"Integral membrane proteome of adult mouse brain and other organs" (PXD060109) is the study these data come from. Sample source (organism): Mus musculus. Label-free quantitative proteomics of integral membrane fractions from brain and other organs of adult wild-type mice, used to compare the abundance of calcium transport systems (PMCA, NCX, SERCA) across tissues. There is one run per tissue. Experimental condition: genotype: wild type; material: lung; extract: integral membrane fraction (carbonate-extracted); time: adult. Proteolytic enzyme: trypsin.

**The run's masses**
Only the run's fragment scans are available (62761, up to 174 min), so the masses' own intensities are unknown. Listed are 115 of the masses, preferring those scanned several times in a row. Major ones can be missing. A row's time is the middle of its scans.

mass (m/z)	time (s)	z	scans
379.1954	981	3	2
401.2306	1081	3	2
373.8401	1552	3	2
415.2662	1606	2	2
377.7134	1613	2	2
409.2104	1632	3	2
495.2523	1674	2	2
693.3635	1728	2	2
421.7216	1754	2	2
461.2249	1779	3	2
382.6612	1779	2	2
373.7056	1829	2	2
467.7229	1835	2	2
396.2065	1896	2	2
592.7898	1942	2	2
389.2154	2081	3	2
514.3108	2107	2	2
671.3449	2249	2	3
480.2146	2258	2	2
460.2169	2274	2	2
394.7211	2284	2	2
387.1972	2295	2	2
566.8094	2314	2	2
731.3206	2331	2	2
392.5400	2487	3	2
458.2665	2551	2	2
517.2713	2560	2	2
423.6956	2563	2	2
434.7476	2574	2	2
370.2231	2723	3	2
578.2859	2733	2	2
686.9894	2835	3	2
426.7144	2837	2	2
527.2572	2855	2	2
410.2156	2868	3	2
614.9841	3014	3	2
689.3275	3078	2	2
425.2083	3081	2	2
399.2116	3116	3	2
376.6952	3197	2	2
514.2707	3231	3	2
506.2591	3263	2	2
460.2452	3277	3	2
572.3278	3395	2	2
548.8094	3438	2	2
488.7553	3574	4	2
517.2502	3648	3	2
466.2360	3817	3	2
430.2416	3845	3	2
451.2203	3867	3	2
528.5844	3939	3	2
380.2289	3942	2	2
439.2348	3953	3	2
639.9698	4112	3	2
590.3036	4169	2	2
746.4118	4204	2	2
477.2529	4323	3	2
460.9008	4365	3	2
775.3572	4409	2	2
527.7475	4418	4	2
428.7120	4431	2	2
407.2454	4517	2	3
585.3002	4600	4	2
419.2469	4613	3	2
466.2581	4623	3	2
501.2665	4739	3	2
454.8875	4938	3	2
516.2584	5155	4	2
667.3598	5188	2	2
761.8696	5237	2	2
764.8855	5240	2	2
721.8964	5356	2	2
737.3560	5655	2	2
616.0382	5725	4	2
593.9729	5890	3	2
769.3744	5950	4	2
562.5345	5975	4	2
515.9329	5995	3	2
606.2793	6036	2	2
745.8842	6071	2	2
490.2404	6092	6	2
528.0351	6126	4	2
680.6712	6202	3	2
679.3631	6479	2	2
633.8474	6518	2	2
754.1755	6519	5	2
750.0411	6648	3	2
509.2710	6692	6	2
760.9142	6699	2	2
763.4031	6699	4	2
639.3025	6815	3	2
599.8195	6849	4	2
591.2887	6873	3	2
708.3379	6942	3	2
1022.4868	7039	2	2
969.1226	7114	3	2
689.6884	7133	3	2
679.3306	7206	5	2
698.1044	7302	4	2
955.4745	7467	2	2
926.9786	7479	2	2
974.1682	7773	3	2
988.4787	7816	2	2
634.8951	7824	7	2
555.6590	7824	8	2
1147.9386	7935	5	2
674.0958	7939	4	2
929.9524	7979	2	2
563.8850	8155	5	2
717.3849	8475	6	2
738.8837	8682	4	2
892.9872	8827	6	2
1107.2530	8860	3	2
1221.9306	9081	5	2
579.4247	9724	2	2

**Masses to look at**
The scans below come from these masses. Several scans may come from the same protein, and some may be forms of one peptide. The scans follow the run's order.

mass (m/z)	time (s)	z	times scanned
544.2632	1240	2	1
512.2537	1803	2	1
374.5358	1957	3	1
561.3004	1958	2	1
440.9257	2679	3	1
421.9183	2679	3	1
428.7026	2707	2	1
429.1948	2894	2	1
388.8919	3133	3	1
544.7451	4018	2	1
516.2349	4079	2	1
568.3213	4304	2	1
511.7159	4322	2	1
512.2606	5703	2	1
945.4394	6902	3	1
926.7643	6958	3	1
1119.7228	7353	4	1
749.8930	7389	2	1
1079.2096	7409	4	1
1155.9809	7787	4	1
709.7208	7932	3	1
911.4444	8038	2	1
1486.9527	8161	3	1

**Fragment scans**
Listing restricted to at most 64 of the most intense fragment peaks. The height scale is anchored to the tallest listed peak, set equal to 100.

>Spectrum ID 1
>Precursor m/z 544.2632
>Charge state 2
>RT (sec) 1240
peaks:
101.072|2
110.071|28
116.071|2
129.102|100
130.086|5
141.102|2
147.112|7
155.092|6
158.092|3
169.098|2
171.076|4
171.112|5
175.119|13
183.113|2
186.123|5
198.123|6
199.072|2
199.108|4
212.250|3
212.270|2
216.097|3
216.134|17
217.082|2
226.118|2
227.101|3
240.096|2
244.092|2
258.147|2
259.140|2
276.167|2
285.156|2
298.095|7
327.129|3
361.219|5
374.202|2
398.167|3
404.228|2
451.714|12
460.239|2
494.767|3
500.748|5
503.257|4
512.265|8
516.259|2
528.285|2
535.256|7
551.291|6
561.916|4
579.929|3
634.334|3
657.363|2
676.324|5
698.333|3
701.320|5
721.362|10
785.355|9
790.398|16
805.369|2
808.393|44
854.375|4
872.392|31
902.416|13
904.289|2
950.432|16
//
Match: SKSSM(+15.99)FQTR
Certainty: 0.99
Marked peaks:
y1: 175.119
y2: 276.167
y3: 404.228
y4: 551.291
y5: 698.333
y6: 785.355
y7: 872.392
y8^2: 500.748
b2: 216.134
y1-17: 158.092
y2-17: 259.140
y5-64: 634.334
y6-64: 721.362
y7-64: 808.393
y7-18: 854.375
b2-18: 198.123
b2-17: 199.108
b3-18: 285.156
b7-17^2: 398.167
p-64^2: 512.265
p-18^2: 535.256
imm. Q: 101.072

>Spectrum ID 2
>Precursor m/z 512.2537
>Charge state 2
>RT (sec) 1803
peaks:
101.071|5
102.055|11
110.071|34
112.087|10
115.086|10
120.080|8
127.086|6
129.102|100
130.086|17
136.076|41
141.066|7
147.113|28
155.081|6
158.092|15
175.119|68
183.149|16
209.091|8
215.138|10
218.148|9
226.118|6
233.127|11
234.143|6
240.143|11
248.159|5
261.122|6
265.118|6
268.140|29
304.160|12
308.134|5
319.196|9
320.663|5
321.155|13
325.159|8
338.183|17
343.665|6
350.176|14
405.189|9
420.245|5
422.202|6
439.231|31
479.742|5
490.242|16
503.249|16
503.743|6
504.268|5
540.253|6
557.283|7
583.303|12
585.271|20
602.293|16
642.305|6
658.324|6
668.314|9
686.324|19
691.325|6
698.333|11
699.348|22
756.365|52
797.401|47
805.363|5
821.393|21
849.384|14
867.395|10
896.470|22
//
Match: (-17.03)-QRGPYTYR
Certainty: 0.99
Marked peaks:
y1: 175.119
y2: 338.183
y3: 439.231
y4: 602.293
y5: 699.348
y5^2: 350.176
y6: 756.365
b2: 268.140
b3: 325.159
b5: 585.271
b6: 686.324
b6^2: 343.665
b7: 849.384
y1-17: 158.092
y2-17: 321.155
y3-17: 422.202
b3-17: 308.134
b4-17: 405.189
b6-18: 668.314
a2: 240.143
a5: 557.283
a7: 821.393
p-18^2: 503.249
p-17^2: 503.743
internal GP-28: 127.086
internal GP: 155.081
internal PY-28: 233.127
internal PY: 261.122
internal YT: 265.118
imm. Q: 101.071
imm. R-17: 112.087
imm. Y: 136.076
Probably mixed in: KVVDYTTAK (2+), giving y1 147.113, y2 218.148, y3 319.196, y4 420.245, y6 698.333, y7 797.401, y8 896.470

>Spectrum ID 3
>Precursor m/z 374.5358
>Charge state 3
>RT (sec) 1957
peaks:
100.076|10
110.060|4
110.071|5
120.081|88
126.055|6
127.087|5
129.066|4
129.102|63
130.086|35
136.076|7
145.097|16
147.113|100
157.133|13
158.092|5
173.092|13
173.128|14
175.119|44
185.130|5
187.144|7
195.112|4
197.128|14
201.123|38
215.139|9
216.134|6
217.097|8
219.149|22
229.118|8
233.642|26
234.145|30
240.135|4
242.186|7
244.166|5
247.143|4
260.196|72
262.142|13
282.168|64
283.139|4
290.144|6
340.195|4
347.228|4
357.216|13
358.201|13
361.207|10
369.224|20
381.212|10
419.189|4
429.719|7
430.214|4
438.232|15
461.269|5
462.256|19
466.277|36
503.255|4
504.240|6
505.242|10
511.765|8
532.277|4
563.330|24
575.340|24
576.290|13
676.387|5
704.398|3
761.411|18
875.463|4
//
Match: VFNGKDNISK
Certainty: 0.99
Marked peaks:
y1: 147.113
y2: 234.145
y3: 347.228
y4: 461.269
y5: 576.290
y6: 704.398
y7: 761.411
y7^2: 381.212
y8: 875.463
y8^2: 438.232
y9^2: 511.765
b2: 247.143
y1-18: 129.102
y1-17: 130.086
y2-18: 216.134
y8-17^2: 429.719
y9-17^2: 503.255
a2: 219.149
imm. F: 120.081

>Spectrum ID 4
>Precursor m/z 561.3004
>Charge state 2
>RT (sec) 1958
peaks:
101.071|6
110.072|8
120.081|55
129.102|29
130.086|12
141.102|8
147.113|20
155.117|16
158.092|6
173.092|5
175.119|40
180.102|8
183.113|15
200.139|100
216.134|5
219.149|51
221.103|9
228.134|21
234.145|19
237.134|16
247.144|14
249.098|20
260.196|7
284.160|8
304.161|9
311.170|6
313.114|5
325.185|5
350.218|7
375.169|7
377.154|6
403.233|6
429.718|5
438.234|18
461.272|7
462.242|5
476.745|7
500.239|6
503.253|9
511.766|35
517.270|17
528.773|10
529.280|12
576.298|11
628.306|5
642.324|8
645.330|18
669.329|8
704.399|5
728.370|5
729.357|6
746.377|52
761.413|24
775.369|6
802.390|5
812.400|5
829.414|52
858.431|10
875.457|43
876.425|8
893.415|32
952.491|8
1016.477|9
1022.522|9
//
The same neutral mass as scan 3, at another charge and at about the same time. Shared peaks include scan 3's y2, y4, y5, y6, y7, y8, y8^2 and y9^2.
Match: VFNGKDNISK
Certainty: 0.99
Marked peaks:
y1: 147.113
y2: 234.145
y4: 461.272
y5: 576.298
y6: 704.399
y7: 761.413
y8: 875.457
y8^2: 438.234
y9: 1022.522
y9^2: 511.766
b2: 247.144
b7: 775.369
y1-18: 129.102
y1-17: 130.086
y2-18: 216.134
y8-17: 858.431
y8-17^2: 429.718
y9-17^2: 503.253
b5-17: 529.280
a2: 219.149
imm. F: 120.081
Probably mixed in: NIM(+15.99)TQNVER (2+), giving y1 175.119, b2 228.134, y2 304.161, b3 375.169, y4 517.270, y5 645.330, y6 746.377, y7 893.415

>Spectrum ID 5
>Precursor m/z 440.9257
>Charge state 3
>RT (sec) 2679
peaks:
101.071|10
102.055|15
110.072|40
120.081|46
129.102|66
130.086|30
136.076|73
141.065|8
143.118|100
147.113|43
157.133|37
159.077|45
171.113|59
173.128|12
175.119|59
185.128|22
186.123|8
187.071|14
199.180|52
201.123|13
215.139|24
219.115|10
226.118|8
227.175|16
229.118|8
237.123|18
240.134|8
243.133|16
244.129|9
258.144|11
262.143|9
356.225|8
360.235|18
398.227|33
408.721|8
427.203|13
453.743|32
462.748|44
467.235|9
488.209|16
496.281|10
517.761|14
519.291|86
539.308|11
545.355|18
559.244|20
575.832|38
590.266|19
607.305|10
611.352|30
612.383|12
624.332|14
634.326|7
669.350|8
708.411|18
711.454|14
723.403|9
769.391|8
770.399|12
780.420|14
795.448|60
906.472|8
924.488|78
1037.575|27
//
Match: VAIIESYK(+57.02)GKR
Certainty: 0.65
Other possibilities: VAIIESYKGK(+57.02)R (0.05)
Marked peaks, taking the likeliest candidate:
y1: 175.119
y3: 360.235
y4: 545.355
y5: 708.411
y6: 795.448
y6^2: 398.227
y7: 924.488
y7^2: 462.748
y8: 1037.575
y8^2: 519.291
y9^2: 575.832
y10^2: 611.352
b2: 171.113
y7-18: 906.472
y7-18^2: 453.743
a2: 143.118
internal AI-28: 157.133
internal AI: 185.128
internal GK: 186.123
internal II-28: 199.180
internal IE-28: 215.139
internal II: 227.175
internal IE: 243.133
imm. E: 102.055
imm. Y: 136.076

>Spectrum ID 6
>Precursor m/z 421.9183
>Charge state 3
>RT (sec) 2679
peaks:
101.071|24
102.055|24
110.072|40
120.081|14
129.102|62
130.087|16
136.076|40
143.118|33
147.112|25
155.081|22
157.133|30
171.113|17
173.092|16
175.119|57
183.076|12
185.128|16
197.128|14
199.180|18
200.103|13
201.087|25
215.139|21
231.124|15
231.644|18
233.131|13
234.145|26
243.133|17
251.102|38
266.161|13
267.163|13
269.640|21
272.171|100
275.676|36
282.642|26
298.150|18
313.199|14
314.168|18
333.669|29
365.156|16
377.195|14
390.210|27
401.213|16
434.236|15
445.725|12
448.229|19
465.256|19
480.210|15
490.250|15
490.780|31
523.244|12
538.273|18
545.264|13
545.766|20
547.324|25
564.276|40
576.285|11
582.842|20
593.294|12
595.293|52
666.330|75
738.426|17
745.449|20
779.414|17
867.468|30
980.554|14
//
Match: VAIIESYKGKR
Certainty: 0.99
Marked peaks:
y1: 175.119
y6: 738.426
y7: 867.468
y7^2: 434.236
y8: 980.554
y8^2: 490.780
y9^2: 547.324
y10^2: 582.842
b2: 171.113
a2: 143.118
imm. E: 102.055
imm. Y: 136.076

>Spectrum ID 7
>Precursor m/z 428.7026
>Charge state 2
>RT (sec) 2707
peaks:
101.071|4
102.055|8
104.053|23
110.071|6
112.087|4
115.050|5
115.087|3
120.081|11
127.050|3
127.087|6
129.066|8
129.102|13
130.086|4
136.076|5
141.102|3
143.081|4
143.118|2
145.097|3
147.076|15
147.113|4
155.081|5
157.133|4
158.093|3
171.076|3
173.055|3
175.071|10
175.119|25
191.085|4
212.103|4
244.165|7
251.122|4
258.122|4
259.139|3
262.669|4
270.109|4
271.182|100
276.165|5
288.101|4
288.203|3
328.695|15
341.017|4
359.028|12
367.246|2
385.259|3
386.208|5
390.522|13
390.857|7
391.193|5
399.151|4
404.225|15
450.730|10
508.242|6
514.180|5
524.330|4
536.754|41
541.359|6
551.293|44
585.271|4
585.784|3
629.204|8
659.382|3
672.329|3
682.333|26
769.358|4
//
Compared with scan 1, this peptide measures about 231.12 Da lighter. Shared peaks include that scan's y1, y2, y3 and y4.
Match: SSMFQTR
Certainty: 0.99
Marked peaks:
y1: 175.119
y2: 276.165
y3: 404.225
y4: 551.293
y5: 682.333
y6: 769.358
b2: 175.071
y1-17: 158.093
y2-17: 259.139
b3-18: 288.101
a2: 147.076
imm. Q: 101.071
imm. M: 104.053
imm. R-17: 112.087
imm. F: 120.081

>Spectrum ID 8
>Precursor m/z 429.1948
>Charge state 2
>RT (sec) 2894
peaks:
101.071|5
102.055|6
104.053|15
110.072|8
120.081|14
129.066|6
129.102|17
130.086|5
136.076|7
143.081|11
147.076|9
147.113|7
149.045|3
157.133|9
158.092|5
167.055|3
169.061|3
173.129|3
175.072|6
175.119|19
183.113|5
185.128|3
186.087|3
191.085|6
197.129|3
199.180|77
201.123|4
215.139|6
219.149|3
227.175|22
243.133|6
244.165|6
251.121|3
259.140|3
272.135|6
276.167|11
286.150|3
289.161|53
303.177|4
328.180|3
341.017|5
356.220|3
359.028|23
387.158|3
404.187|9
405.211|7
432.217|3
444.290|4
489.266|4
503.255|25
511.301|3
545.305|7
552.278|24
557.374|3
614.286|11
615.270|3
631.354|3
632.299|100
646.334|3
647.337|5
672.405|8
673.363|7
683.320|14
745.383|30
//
Relative to scan 7, this peptide measures about 0.98 Da heavier. The peaks in common include that scan's b2, y1 and y2. Moved by the same mass: scan 7's y3 to 405.211, y4 to 552.278, y5 to 683.320.
Match: SSMFQ(+0.98)TR
Certainty: 0.99
Marked peaks:
y1: 175.119
y2: 276.167
y3: 405.211
y4: 552.278
y5: 683.320
b2: 175.072
y1-17: 158.092
y2-17: 259.140
a2: 147.076
imm. M: 104.053
imm. F: 120.081

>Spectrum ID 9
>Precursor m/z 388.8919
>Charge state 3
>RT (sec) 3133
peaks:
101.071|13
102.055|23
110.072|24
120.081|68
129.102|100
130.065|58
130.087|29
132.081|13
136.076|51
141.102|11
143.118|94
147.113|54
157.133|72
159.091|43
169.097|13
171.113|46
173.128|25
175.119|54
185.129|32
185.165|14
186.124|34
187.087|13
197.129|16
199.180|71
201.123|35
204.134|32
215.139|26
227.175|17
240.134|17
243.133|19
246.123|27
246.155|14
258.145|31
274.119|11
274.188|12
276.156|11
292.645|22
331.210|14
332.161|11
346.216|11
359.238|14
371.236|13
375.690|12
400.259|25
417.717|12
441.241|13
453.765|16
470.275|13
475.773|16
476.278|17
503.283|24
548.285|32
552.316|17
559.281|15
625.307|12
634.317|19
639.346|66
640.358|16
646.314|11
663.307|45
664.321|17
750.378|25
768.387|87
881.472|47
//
Relative to scan 6, this peptide measures about 99.08 Da lighter. Recurring here: scan 6's b2. Shifted by that mass, divided by the ion's charge: that scan's y6 to 639.346 (y5 here), y7 to 768.387 (y6 here), y8 to 881.472 (y7 here), y8^2 to 441.241 (y7^2 here).
Match: VAIIESYK(+57.02)GK
Certainty: 0.75
Marked peaks:
y1: 147.113
y2: 204.134
y4: 552.316
y5: 639.346
y6: 768.387
y7: 881.472
y7^2: 441.241
b2: 171.113
y1-18: 129.102
y1-17: 130.087
y2-18: 186.124
y6-18: 750.378
y6-18^2: 375.690
a2: 143.118
imm. E: 102.055
imm. Y: 136.076

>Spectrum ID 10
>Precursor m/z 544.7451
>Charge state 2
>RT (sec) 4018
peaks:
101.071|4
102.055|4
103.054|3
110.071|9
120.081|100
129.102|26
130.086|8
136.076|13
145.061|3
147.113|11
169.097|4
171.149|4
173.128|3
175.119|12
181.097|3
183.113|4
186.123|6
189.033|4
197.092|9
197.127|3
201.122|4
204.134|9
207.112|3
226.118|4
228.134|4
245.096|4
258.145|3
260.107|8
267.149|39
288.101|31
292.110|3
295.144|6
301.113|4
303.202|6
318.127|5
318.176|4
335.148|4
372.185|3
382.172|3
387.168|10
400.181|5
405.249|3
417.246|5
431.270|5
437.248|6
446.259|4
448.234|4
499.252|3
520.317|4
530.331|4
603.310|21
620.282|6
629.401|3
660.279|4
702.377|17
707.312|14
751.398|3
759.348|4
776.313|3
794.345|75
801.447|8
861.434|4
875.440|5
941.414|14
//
Match: FFSSD(+57.02)IC(+57.02)R
Certainty: 0.90
Marked peaks:
y1: 175.119
y2: 335.148
y3: 448.234
y4: 620.282
y5: 707.312
y6: 794.345
y7: 941.414
b2: 295.144
b3: 382.172
a2: 267.149
imm. F: 120.081

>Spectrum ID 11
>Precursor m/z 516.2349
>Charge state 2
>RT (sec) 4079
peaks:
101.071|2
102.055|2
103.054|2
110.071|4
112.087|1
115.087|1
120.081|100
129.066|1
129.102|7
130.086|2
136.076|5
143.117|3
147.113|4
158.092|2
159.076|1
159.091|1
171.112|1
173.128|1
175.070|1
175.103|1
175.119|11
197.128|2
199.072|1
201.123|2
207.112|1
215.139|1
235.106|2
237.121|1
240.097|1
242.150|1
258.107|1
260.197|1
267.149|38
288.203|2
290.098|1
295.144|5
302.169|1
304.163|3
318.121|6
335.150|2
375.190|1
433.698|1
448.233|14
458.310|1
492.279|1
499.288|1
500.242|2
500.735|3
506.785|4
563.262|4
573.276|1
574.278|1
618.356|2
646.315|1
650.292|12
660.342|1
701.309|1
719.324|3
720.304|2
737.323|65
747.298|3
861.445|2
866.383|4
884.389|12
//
Against scan 10, the neutral mass is about 57.02 Da lighter. The peaks in common include scan 10's b2, y1, y2 and y3. Shifted by that mass: scan 10's y4 to 563.262, y5 to 650.292, y6 to 737.323, y7 to 884.389.
Match: FFSSDIC(+57.02)R
Certainty: 0.99
Marked peaks:
y1: 175.119
y2: 335.150
y3: 448.233
y4: 563.262
y5: 650.292
y6: 737.323
y7: 884.389
b2: 295.144
y1-17: 158.092
y2-17: 318.121
y6-17: 720.304
y7-18: 866.383
y7-18^2: 433.698
a2: 267.149
internal SS: 175.070
internal FS-28: 207.112
internal FS: 235.106
internal SSD: 290.098
imm. R-17: 112.087
imm. F: 120.081

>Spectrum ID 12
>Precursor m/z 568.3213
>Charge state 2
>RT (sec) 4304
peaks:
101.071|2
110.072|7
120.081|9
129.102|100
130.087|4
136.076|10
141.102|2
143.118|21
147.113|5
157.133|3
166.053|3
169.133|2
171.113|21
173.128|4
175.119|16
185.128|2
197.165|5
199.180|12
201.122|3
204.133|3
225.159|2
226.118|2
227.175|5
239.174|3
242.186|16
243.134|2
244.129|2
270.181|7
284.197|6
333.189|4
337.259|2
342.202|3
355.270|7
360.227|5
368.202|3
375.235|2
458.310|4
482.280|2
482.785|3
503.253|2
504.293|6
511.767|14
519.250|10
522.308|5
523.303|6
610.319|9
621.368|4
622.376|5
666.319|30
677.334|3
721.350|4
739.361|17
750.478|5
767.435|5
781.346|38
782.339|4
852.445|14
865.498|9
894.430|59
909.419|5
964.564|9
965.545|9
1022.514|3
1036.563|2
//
Against scan 6, the neutral mass is about 128.11 Da lighter. Recurring here: scan 6's b2. Moved by the same mass: scan 6's y6 to 610.319 (y5 here), y7 to 739.361 (y6 here), y8 to 852.445 (y7 here).
Match: VAIIESYK(+27.99)GK
Certainty: 0.90
Marked peaks:
y1: 147.113
y2: 204.133
y3: 360.227
y5: 610.319
y6: 739.361
y7: 852.445
y9: 1036.563
b2: 171.113
b3: 284.197
y1-18: 129.102
y1-17: 130.087
y6-18: 721.350
a2: 143.118
imm. Y: 136.076

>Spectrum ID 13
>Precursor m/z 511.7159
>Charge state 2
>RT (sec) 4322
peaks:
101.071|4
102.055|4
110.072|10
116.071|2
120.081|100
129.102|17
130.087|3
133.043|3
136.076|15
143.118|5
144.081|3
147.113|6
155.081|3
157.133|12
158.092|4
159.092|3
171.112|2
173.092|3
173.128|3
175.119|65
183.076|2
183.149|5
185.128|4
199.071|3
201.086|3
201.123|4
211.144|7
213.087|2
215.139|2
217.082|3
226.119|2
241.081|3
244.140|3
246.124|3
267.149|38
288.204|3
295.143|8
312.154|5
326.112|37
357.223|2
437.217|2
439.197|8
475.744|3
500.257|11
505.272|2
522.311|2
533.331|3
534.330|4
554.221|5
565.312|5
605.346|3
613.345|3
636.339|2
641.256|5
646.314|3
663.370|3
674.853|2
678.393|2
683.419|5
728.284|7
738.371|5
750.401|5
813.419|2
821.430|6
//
Relative to scan 11, the neutral mass is about 9.04 Da lighter. Shared peaks include that scan's b2 and y1. Shifted by that mass: scan 11's y2 to 326.112, y3 to 439.197, y4 to 554.221, y5 to 641.256, y6 to 728.284.
Match: FFSSDIC(+47.98)R
Certainty: 0.90
Marked peaks:
y1: 175.119
y2: 326.112
y3: 439.197
y4: 554.221
y5: 641.256
y6: 728.284
b2: 295.143
y1-17: 158.092
a2: 267.149
imm. F: 120.081

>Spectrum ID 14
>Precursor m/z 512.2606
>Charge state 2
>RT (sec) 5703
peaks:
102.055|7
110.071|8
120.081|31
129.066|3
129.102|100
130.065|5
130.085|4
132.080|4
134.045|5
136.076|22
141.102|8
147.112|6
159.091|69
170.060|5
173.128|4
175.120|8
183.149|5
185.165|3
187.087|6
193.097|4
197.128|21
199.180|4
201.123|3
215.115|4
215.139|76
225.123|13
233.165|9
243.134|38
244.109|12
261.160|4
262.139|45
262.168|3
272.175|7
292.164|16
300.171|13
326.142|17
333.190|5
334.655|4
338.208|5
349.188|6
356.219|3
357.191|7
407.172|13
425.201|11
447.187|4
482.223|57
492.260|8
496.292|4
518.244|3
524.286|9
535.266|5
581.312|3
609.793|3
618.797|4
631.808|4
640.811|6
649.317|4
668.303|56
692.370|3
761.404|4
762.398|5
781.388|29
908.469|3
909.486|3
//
Match: ELLWGYKD
Certainty: 0.99
Marked peaks:
y1: 134.045
y2: 262.139
y3: 425.201
y4: 482.223
y5: 668.303
y5^2: 334.655
y6: 781.388
b2: 243.134
b3: 356.219
y5-17^2: 326.142
b2-18: 225.123
b3-18: 338.208
b4-18: 524.286
b5-18: 581.312
a1: 102.055
a2: 215.139
internal WG: 244.109
internal LW-28: 272.175
internal YK: 292.164
internal LW: 300.171
internal GYK: 349.188
internal LWG: 357.191
internal WGY: 407.172
internal WGYK: 535.266
imm. Y: 136.076
imm. W: 159.091

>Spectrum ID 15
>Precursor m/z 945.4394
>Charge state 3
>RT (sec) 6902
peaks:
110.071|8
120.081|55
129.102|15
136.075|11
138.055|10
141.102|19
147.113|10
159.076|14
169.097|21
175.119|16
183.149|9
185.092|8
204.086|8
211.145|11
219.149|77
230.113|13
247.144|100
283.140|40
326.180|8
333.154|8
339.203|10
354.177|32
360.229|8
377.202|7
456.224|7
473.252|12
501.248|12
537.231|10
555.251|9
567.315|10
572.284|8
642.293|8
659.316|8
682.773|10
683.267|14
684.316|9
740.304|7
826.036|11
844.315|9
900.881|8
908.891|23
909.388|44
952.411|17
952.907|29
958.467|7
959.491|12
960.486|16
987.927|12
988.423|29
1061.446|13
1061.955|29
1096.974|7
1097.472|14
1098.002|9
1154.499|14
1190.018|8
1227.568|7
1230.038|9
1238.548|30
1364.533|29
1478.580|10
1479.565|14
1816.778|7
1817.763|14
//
Match: FVLPANAFASPLQNPDNH(+57.02)C(+57.02)FC(+57.02)TEK
Certainty: 0.60
Other possibilities: FVLPANAFASPLQNPD(+57.02)NHC(+57.02)FC(+57.02)TEK (0.15)
Marked peaks, taking the likeliest candidate:
y1: 147.113
y3: 377.202
y4: 537.231
y10: 1364.533
y10^2: 682.773
y11: 1478.580
y14: 1816.778
y14^2: 908.891
y15^2: 952.411
y16^2: 987.927
y17^2: 1061.446
y18^2: 1096.974
b2: 247.144
b3: 360.229
y1-18: 129.102
a2: 219.149
internal PAN: 283.140
internal NAF: 333.154
internal PLQ: 339.203
internal PANA: 354.177
internal PANAF: 501.248
internal PANAFA: 572.284
imm. H: 110.071
imm. F: 120.081
y14^2+i: 909.388
y15^2+i: 952.907
y17^2+i: 1061.955
y18^2+i: 1097.472

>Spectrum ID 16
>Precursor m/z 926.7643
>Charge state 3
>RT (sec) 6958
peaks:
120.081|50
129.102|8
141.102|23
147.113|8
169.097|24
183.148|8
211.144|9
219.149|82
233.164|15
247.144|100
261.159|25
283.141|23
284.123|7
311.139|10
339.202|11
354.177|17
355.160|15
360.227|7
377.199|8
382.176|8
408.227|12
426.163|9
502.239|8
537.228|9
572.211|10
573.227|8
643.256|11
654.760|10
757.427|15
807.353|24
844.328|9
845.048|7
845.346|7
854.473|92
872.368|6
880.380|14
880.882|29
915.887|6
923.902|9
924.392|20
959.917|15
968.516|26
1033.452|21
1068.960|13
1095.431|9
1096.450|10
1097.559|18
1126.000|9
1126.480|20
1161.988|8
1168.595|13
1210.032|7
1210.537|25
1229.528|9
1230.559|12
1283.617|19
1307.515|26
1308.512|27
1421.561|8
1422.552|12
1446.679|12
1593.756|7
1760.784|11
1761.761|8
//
Match: FVLPANAFASPLQN(+0.98)PDNHC(+57.02)FC(+57.02)TEK
Certainty: 0.40
Other possibilities: FVLPANAFASPLQ(+0.98)NPDNHC(+57.02)FC(+57.02)TEK (0.35); FVLPANAFASPLQNPDN(+0.98)HC(+57.02)FC(+57.02)TEK (0.05)
Marked peaks, taking the likeliest candidate:
y1: 147.113
y3: 377.199
y4: 537.228
y6: 844.328
y8: 1095.431
y10: 1307.515
y11: 1422.552
y14^2: 880.882
y15^2: 924.392
y16^2: 959.917
y17^2: 1033.452
y18^2: 1068.960
y19^2: 1126.000
y21^2: 1210.032
b2: 247.144
b3: 360.227
y1-18: 129.102
y14-17^2: 872.368
y15-17^2: 915.887
b11-18: 1097.559
a2: 219.149
internal PA-28: 141.102
internal PA: 169.097
internal LP-28: 183.148
internal LP: 211.144
internal PAN: 283.141
internal PLQ: 339.202
internal PANA: 354.177
imm. F: 120.081
y10+i: 1308.512

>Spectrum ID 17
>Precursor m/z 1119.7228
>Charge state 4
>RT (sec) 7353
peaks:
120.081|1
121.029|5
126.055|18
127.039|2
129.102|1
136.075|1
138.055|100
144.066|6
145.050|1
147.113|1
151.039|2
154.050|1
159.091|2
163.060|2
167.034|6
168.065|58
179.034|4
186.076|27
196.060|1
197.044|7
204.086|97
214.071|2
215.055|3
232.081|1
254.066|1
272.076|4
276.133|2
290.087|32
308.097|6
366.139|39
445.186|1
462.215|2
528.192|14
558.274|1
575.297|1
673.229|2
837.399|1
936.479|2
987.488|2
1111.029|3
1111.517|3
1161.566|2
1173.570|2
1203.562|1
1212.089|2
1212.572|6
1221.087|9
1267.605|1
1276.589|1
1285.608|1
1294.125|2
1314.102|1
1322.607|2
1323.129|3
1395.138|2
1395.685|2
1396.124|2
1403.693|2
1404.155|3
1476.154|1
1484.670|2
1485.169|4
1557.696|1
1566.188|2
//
Match: QFWIFDVQNPDDVAKN(+2237.78)SSK
Certainty: 0.90
Marked peaks:
y1: 147.113
b2: 276.133
b3: 462.215
b4: 575.297
b6: 837.399
b7: 936.479
y1-18: 129.102
y12-17: 1285.608
b3-17: 445.186
b4-17: 558.274
oxonium HexNAc fragment: 138.055
oxonium HexNAc fragment: 144.066
oxonium HexNAc-2H2O: 168.065
oxonium HexNAc-H2O: 186.076
oxonium HexNAc: 204.086
oxonium NeuGc-H2O: 290.087
oxonium NeuGc: 308.097
oxonium HexHexNAc: 366.139
oxonium Hex2HexNAc: 528.192
Y1^2: 1221.087
Y1+Fuc^2: 1294.125
Y2^2: 1322.607
Y4^2: 1484.670
imm. F: 120.081
imm. W: 159.091
Y4^2+i: 1485.169

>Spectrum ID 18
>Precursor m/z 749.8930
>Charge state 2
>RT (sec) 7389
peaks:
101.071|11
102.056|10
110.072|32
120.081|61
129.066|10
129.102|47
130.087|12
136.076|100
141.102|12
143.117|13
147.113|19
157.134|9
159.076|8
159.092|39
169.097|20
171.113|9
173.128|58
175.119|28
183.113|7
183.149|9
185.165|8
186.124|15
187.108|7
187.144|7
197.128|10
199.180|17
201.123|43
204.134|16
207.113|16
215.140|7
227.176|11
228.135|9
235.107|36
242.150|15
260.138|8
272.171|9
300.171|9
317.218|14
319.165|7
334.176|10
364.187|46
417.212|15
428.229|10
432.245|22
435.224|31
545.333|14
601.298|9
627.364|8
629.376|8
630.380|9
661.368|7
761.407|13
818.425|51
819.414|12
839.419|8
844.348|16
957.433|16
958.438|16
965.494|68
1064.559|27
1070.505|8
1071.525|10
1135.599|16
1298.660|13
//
Match: SIYAVFGSEIDLK(+57.02)
Certainty: 0.70
Marked peaks:
y1: 204.134
y2: 317.218
y3: 432.245
y4: 545.333
y6: 761.407
y7: 818.425
y8: 965.494
y9: 1064.559
y10: 1135.599
y11: 1298.660
b2: 201.123
b3: 364.187
b4: 435.224
y1-18: 186.124
y1-17: 187.108
b2-18: 183.113
b4-18: 417.212
a2: 173.128
internal AV-28: 143.117
internal AV: 171.113
internal YA-28: 207.113
internal YA: 235.107
internal YAV: 334.176
imm. E: 102.056
imm. F: 120.081
imm. Y: 136.076

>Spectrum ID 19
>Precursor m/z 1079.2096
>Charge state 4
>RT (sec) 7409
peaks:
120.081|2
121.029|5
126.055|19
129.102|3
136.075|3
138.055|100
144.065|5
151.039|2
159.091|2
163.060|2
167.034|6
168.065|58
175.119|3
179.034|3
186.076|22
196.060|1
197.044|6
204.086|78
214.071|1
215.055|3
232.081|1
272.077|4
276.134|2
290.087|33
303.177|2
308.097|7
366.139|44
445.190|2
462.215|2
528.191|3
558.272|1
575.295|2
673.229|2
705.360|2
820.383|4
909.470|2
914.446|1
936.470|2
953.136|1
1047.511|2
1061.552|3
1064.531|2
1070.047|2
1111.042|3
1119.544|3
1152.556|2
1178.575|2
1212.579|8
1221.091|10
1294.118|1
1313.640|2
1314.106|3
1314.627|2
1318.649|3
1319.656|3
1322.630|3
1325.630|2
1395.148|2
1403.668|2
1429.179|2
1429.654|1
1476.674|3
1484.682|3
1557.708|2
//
Match: QFWIFDVQNPDDVAKN(+2075.73)SSK
Certainty: 0.90
Marked peaks:
b2: 276.134
b3: 462.215
b4: 575.295
b7: 936.470
b8: 1064.531
b9: 1178.575
y1-18: 129.102
b3-17: 445.190
b4-17: 558.272
b8-17: 1047.511
oxonium HexNAc fragment: 138.055
oxonium HexNAc fragment: 144.065
oxonium HexNAc-2H2O: 168.065
oxonium HexNAc-H2O: 186.076
oxonium HexNAc: 204.086
oxonium NeuGc-H2O: 290.087
oxonium NeuGc: 308.097
oxonium HexHexNAc: 366.139
oxonium Hex2HexNAc: 528.191
Y0^2: 1119.544
Y1^2: 1221.091
Y1+Fuc^2: 1294.118
Y2^2: 1322.630
Y3^2: 1403.668
Y4^2: 1484.682
imm. F: 120.081
imm. W: 159.091

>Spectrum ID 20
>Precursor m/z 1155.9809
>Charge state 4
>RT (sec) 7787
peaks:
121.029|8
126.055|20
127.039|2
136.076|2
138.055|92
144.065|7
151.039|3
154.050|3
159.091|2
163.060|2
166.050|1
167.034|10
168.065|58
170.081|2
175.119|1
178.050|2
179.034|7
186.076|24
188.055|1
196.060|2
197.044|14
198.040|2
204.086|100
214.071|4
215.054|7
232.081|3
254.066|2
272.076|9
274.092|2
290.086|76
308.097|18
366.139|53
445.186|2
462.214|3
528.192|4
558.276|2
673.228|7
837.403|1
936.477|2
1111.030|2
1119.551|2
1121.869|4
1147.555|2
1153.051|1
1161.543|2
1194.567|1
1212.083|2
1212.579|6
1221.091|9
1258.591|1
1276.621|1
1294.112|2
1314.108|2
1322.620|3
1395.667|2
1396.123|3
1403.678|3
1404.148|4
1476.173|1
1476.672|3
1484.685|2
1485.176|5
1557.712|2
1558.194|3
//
Match: unassigned

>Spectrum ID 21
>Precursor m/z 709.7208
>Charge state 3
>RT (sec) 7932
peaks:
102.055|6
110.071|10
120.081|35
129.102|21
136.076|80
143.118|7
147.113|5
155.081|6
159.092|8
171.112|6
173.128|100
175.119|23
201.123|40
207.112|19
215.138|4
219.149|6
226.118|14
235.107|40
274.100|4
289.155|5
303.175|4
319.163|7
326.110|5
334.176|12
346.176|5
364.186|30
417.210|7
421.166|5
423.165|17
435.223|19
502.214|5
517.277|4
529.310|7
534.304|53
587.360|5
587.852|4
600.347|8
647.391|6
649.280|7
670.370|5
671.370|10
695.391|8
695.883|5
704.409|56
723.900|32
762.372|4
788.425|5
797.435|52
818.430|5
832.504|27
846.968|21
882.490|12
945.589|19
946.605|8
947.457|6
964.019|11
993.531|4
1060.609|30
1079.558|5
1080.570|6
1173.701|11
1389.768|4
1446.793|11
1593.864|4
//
Match: SIYAVFGSEIDLKGIPVYR
Certainty: 0.99
Marked peaks:
y1: 175.119
y4: 534.304
y5: 647.391
y6: 704.409
y7: 832.504
y8: 945.589
y9: 1060.609
y10: 1173.701
y12: 1389.768
y12^2: 695.391
y13: 1446.793
y13^2: 723.900
y15^2: 846.968
y16^2: 882.490
y17^2: 964.019
b2: 201.123
b3: 364.186
b4: 435.223
b15: 1593.864
b15^2: 797.435
y4-17: 517.277
b3-18: 346.176
b4-18: 417.210
b15-18^2: 788.425
a2: 173.128
internal AV-28: 143.118
internal AV: 171.112
internal YA-28: 207.112
internal YA: 235.107
internal YAV: 334.176
imm. E: 102.055
imm. F: 120.081
imm. Y: 136.076

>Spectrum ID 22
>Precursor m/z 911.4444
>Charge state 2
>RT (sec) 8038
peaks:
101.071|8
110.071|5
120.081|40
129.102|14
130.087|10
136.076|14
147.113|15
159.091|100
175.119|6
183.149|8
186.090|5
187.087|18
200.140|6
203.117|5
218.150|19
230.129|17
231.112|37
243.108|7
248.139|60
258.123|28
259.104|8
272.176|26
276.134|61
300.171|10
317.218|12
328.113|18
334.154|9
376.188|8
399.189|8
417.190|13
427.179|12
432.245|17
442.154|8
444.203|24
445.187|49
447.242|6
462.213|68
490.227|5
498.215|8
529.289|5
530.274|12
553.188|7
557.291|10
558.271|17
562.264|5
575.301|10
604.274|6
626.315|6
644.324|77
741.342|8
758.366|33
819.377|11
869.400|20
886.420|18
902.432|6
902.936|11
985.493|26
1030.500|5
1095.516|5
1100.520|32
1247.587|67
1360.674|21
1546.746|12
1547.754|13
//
Match: QFWIFDVQNPDDVAK
Certainty: 0.99
Marked peaks:
y1: 147.113
y2: 218.150
y3: 317.218
y4: 432.245
y6: 644.324
y7: 758.366
y8: 886.420
y9: 985.493
y10: 1100.520
y11: 1247.587
y12: 1360.674
y13: 1546.746
b2: 276.134
b3: 462.213
b4: 575.301
y1-18: 129.102
y1-17: 130.087
y2-18: 200.140
y6-18: 626.315
y7-17: 741.342
y8-17: 869.400
b2-18: 258.123
b3-18: 444.203
b3-17: 445.187
b4-18: 557.291
b4-17: 558.271
b6-18: 819.377
a1: 101.071
a2: 248.139
p-18^2: 902.432
p-17^2: 902.936
internal QN: 243.108
internal WI-28: 272.176
internal WI: 300.171
internal PDD: 328.113
internal FW: 334.154
internal IFD: 376.188
internal PDDV: 427.179
internal NPDD: 442.154
internal FWI: 447.242
internal FDVQ: 490.227
internal PDDVA: 498.215
internal WIFD: 562.264
imm. F: 120.081
imm. W: 159.091
y13+i: 1547.754

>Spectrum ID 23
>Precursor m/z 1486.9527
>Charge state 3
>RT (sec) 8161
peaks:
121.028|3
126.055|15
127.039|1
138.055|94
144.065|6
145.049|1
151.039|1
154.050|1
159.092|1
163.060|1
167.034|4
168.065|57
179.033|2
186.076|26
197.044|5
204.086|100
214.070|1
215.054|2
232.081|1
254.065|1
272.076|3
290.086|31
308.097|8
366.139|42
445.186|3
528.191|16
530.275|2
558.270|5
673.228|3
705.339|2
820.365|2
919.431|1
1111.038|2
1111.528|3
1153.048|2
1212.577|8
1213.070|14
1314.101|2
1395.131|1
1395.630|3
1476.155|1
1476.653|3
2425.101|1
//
Match: unknown

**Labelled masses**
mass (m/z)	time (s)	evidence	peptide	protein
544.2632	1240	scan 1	SKSSM(+15.99)FQTR	Cd36
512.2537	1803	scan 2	(-17.03)-QRGPYTYR	Cd36
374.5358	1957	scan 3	VFNGKDNISK	Cd36
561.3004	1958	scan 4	VFNGKDNISK	Cd36
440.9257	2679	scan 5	VAIIESYK(+57.02)GKR (uncertain)	Cd36, if the peptide is right
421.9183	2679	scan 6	VAIIESYKGKR	Cd36
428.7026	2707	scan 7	SSMFQTR	Cd36
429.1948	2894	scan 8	SSMFQ(+0.98)TR	Cd36
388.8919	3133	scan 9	VAIIESYK(+57.02)GK (uncertain)	Cd36, if the peptide is right
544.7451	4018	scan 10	FFSSD(+57.02)IC(+57.02)R	Cd36
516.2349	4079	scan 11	FFSSDIC(+57.02)R	Cd36
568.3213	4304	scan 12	VAIIESYK(+27.99)GK	Cd36
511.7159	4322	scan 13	FFSSDIC(+47.98)R	Cd36
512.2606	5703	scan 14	ELLWGYKD	Cd36 (or a close relative)
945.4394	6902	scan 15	FVLPANAFASPLQNPDNH(+57.02)C(+57.02)FC(+57.02)TEK (uncertain)	Cd36, if the peptide is right
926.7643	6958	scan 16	FVLPANAFASPLQN(+0.98)PDNHC(+57.02)FC(+57.02)TEK (only a guess)	Cd36, if the peptide is right
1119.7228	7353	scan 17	QFWIFDVQNPDDVAKN(+2237.78)SSK	Cd36
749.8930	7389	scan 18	SIYAVFGSEIDLK(+57.02) (uncertain)	Cd36, if the peptide is right
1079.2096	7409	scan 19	QFWIFDVQNPDDVAKN(+2075.73)SSK	Cd36
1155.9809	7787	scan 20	unassigned	-
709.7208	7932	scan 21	SIYAVFGSEIDLKGIPVYR	Cd36
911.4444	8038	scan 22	QFWIFDVQNPDDVAK	Cd36
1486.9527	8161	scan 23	unassigned	-

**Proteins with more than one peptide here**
- Scans 1, 2, 3, 4, 6, 7, 8, 10, 11, 12, 13, 14, 17, 19, 21 and 22: 11 peptides of Platelet glycoprotein 4 (Cd36, Q08857). These scans cover residues 64-82, 87-94, 165-173, 177-184, 214-234 and 266-292 of its 472 residues. 1 of the peptides could also come from a close relative. Scans 5, 9, 15, 16 and 18 may belong here too.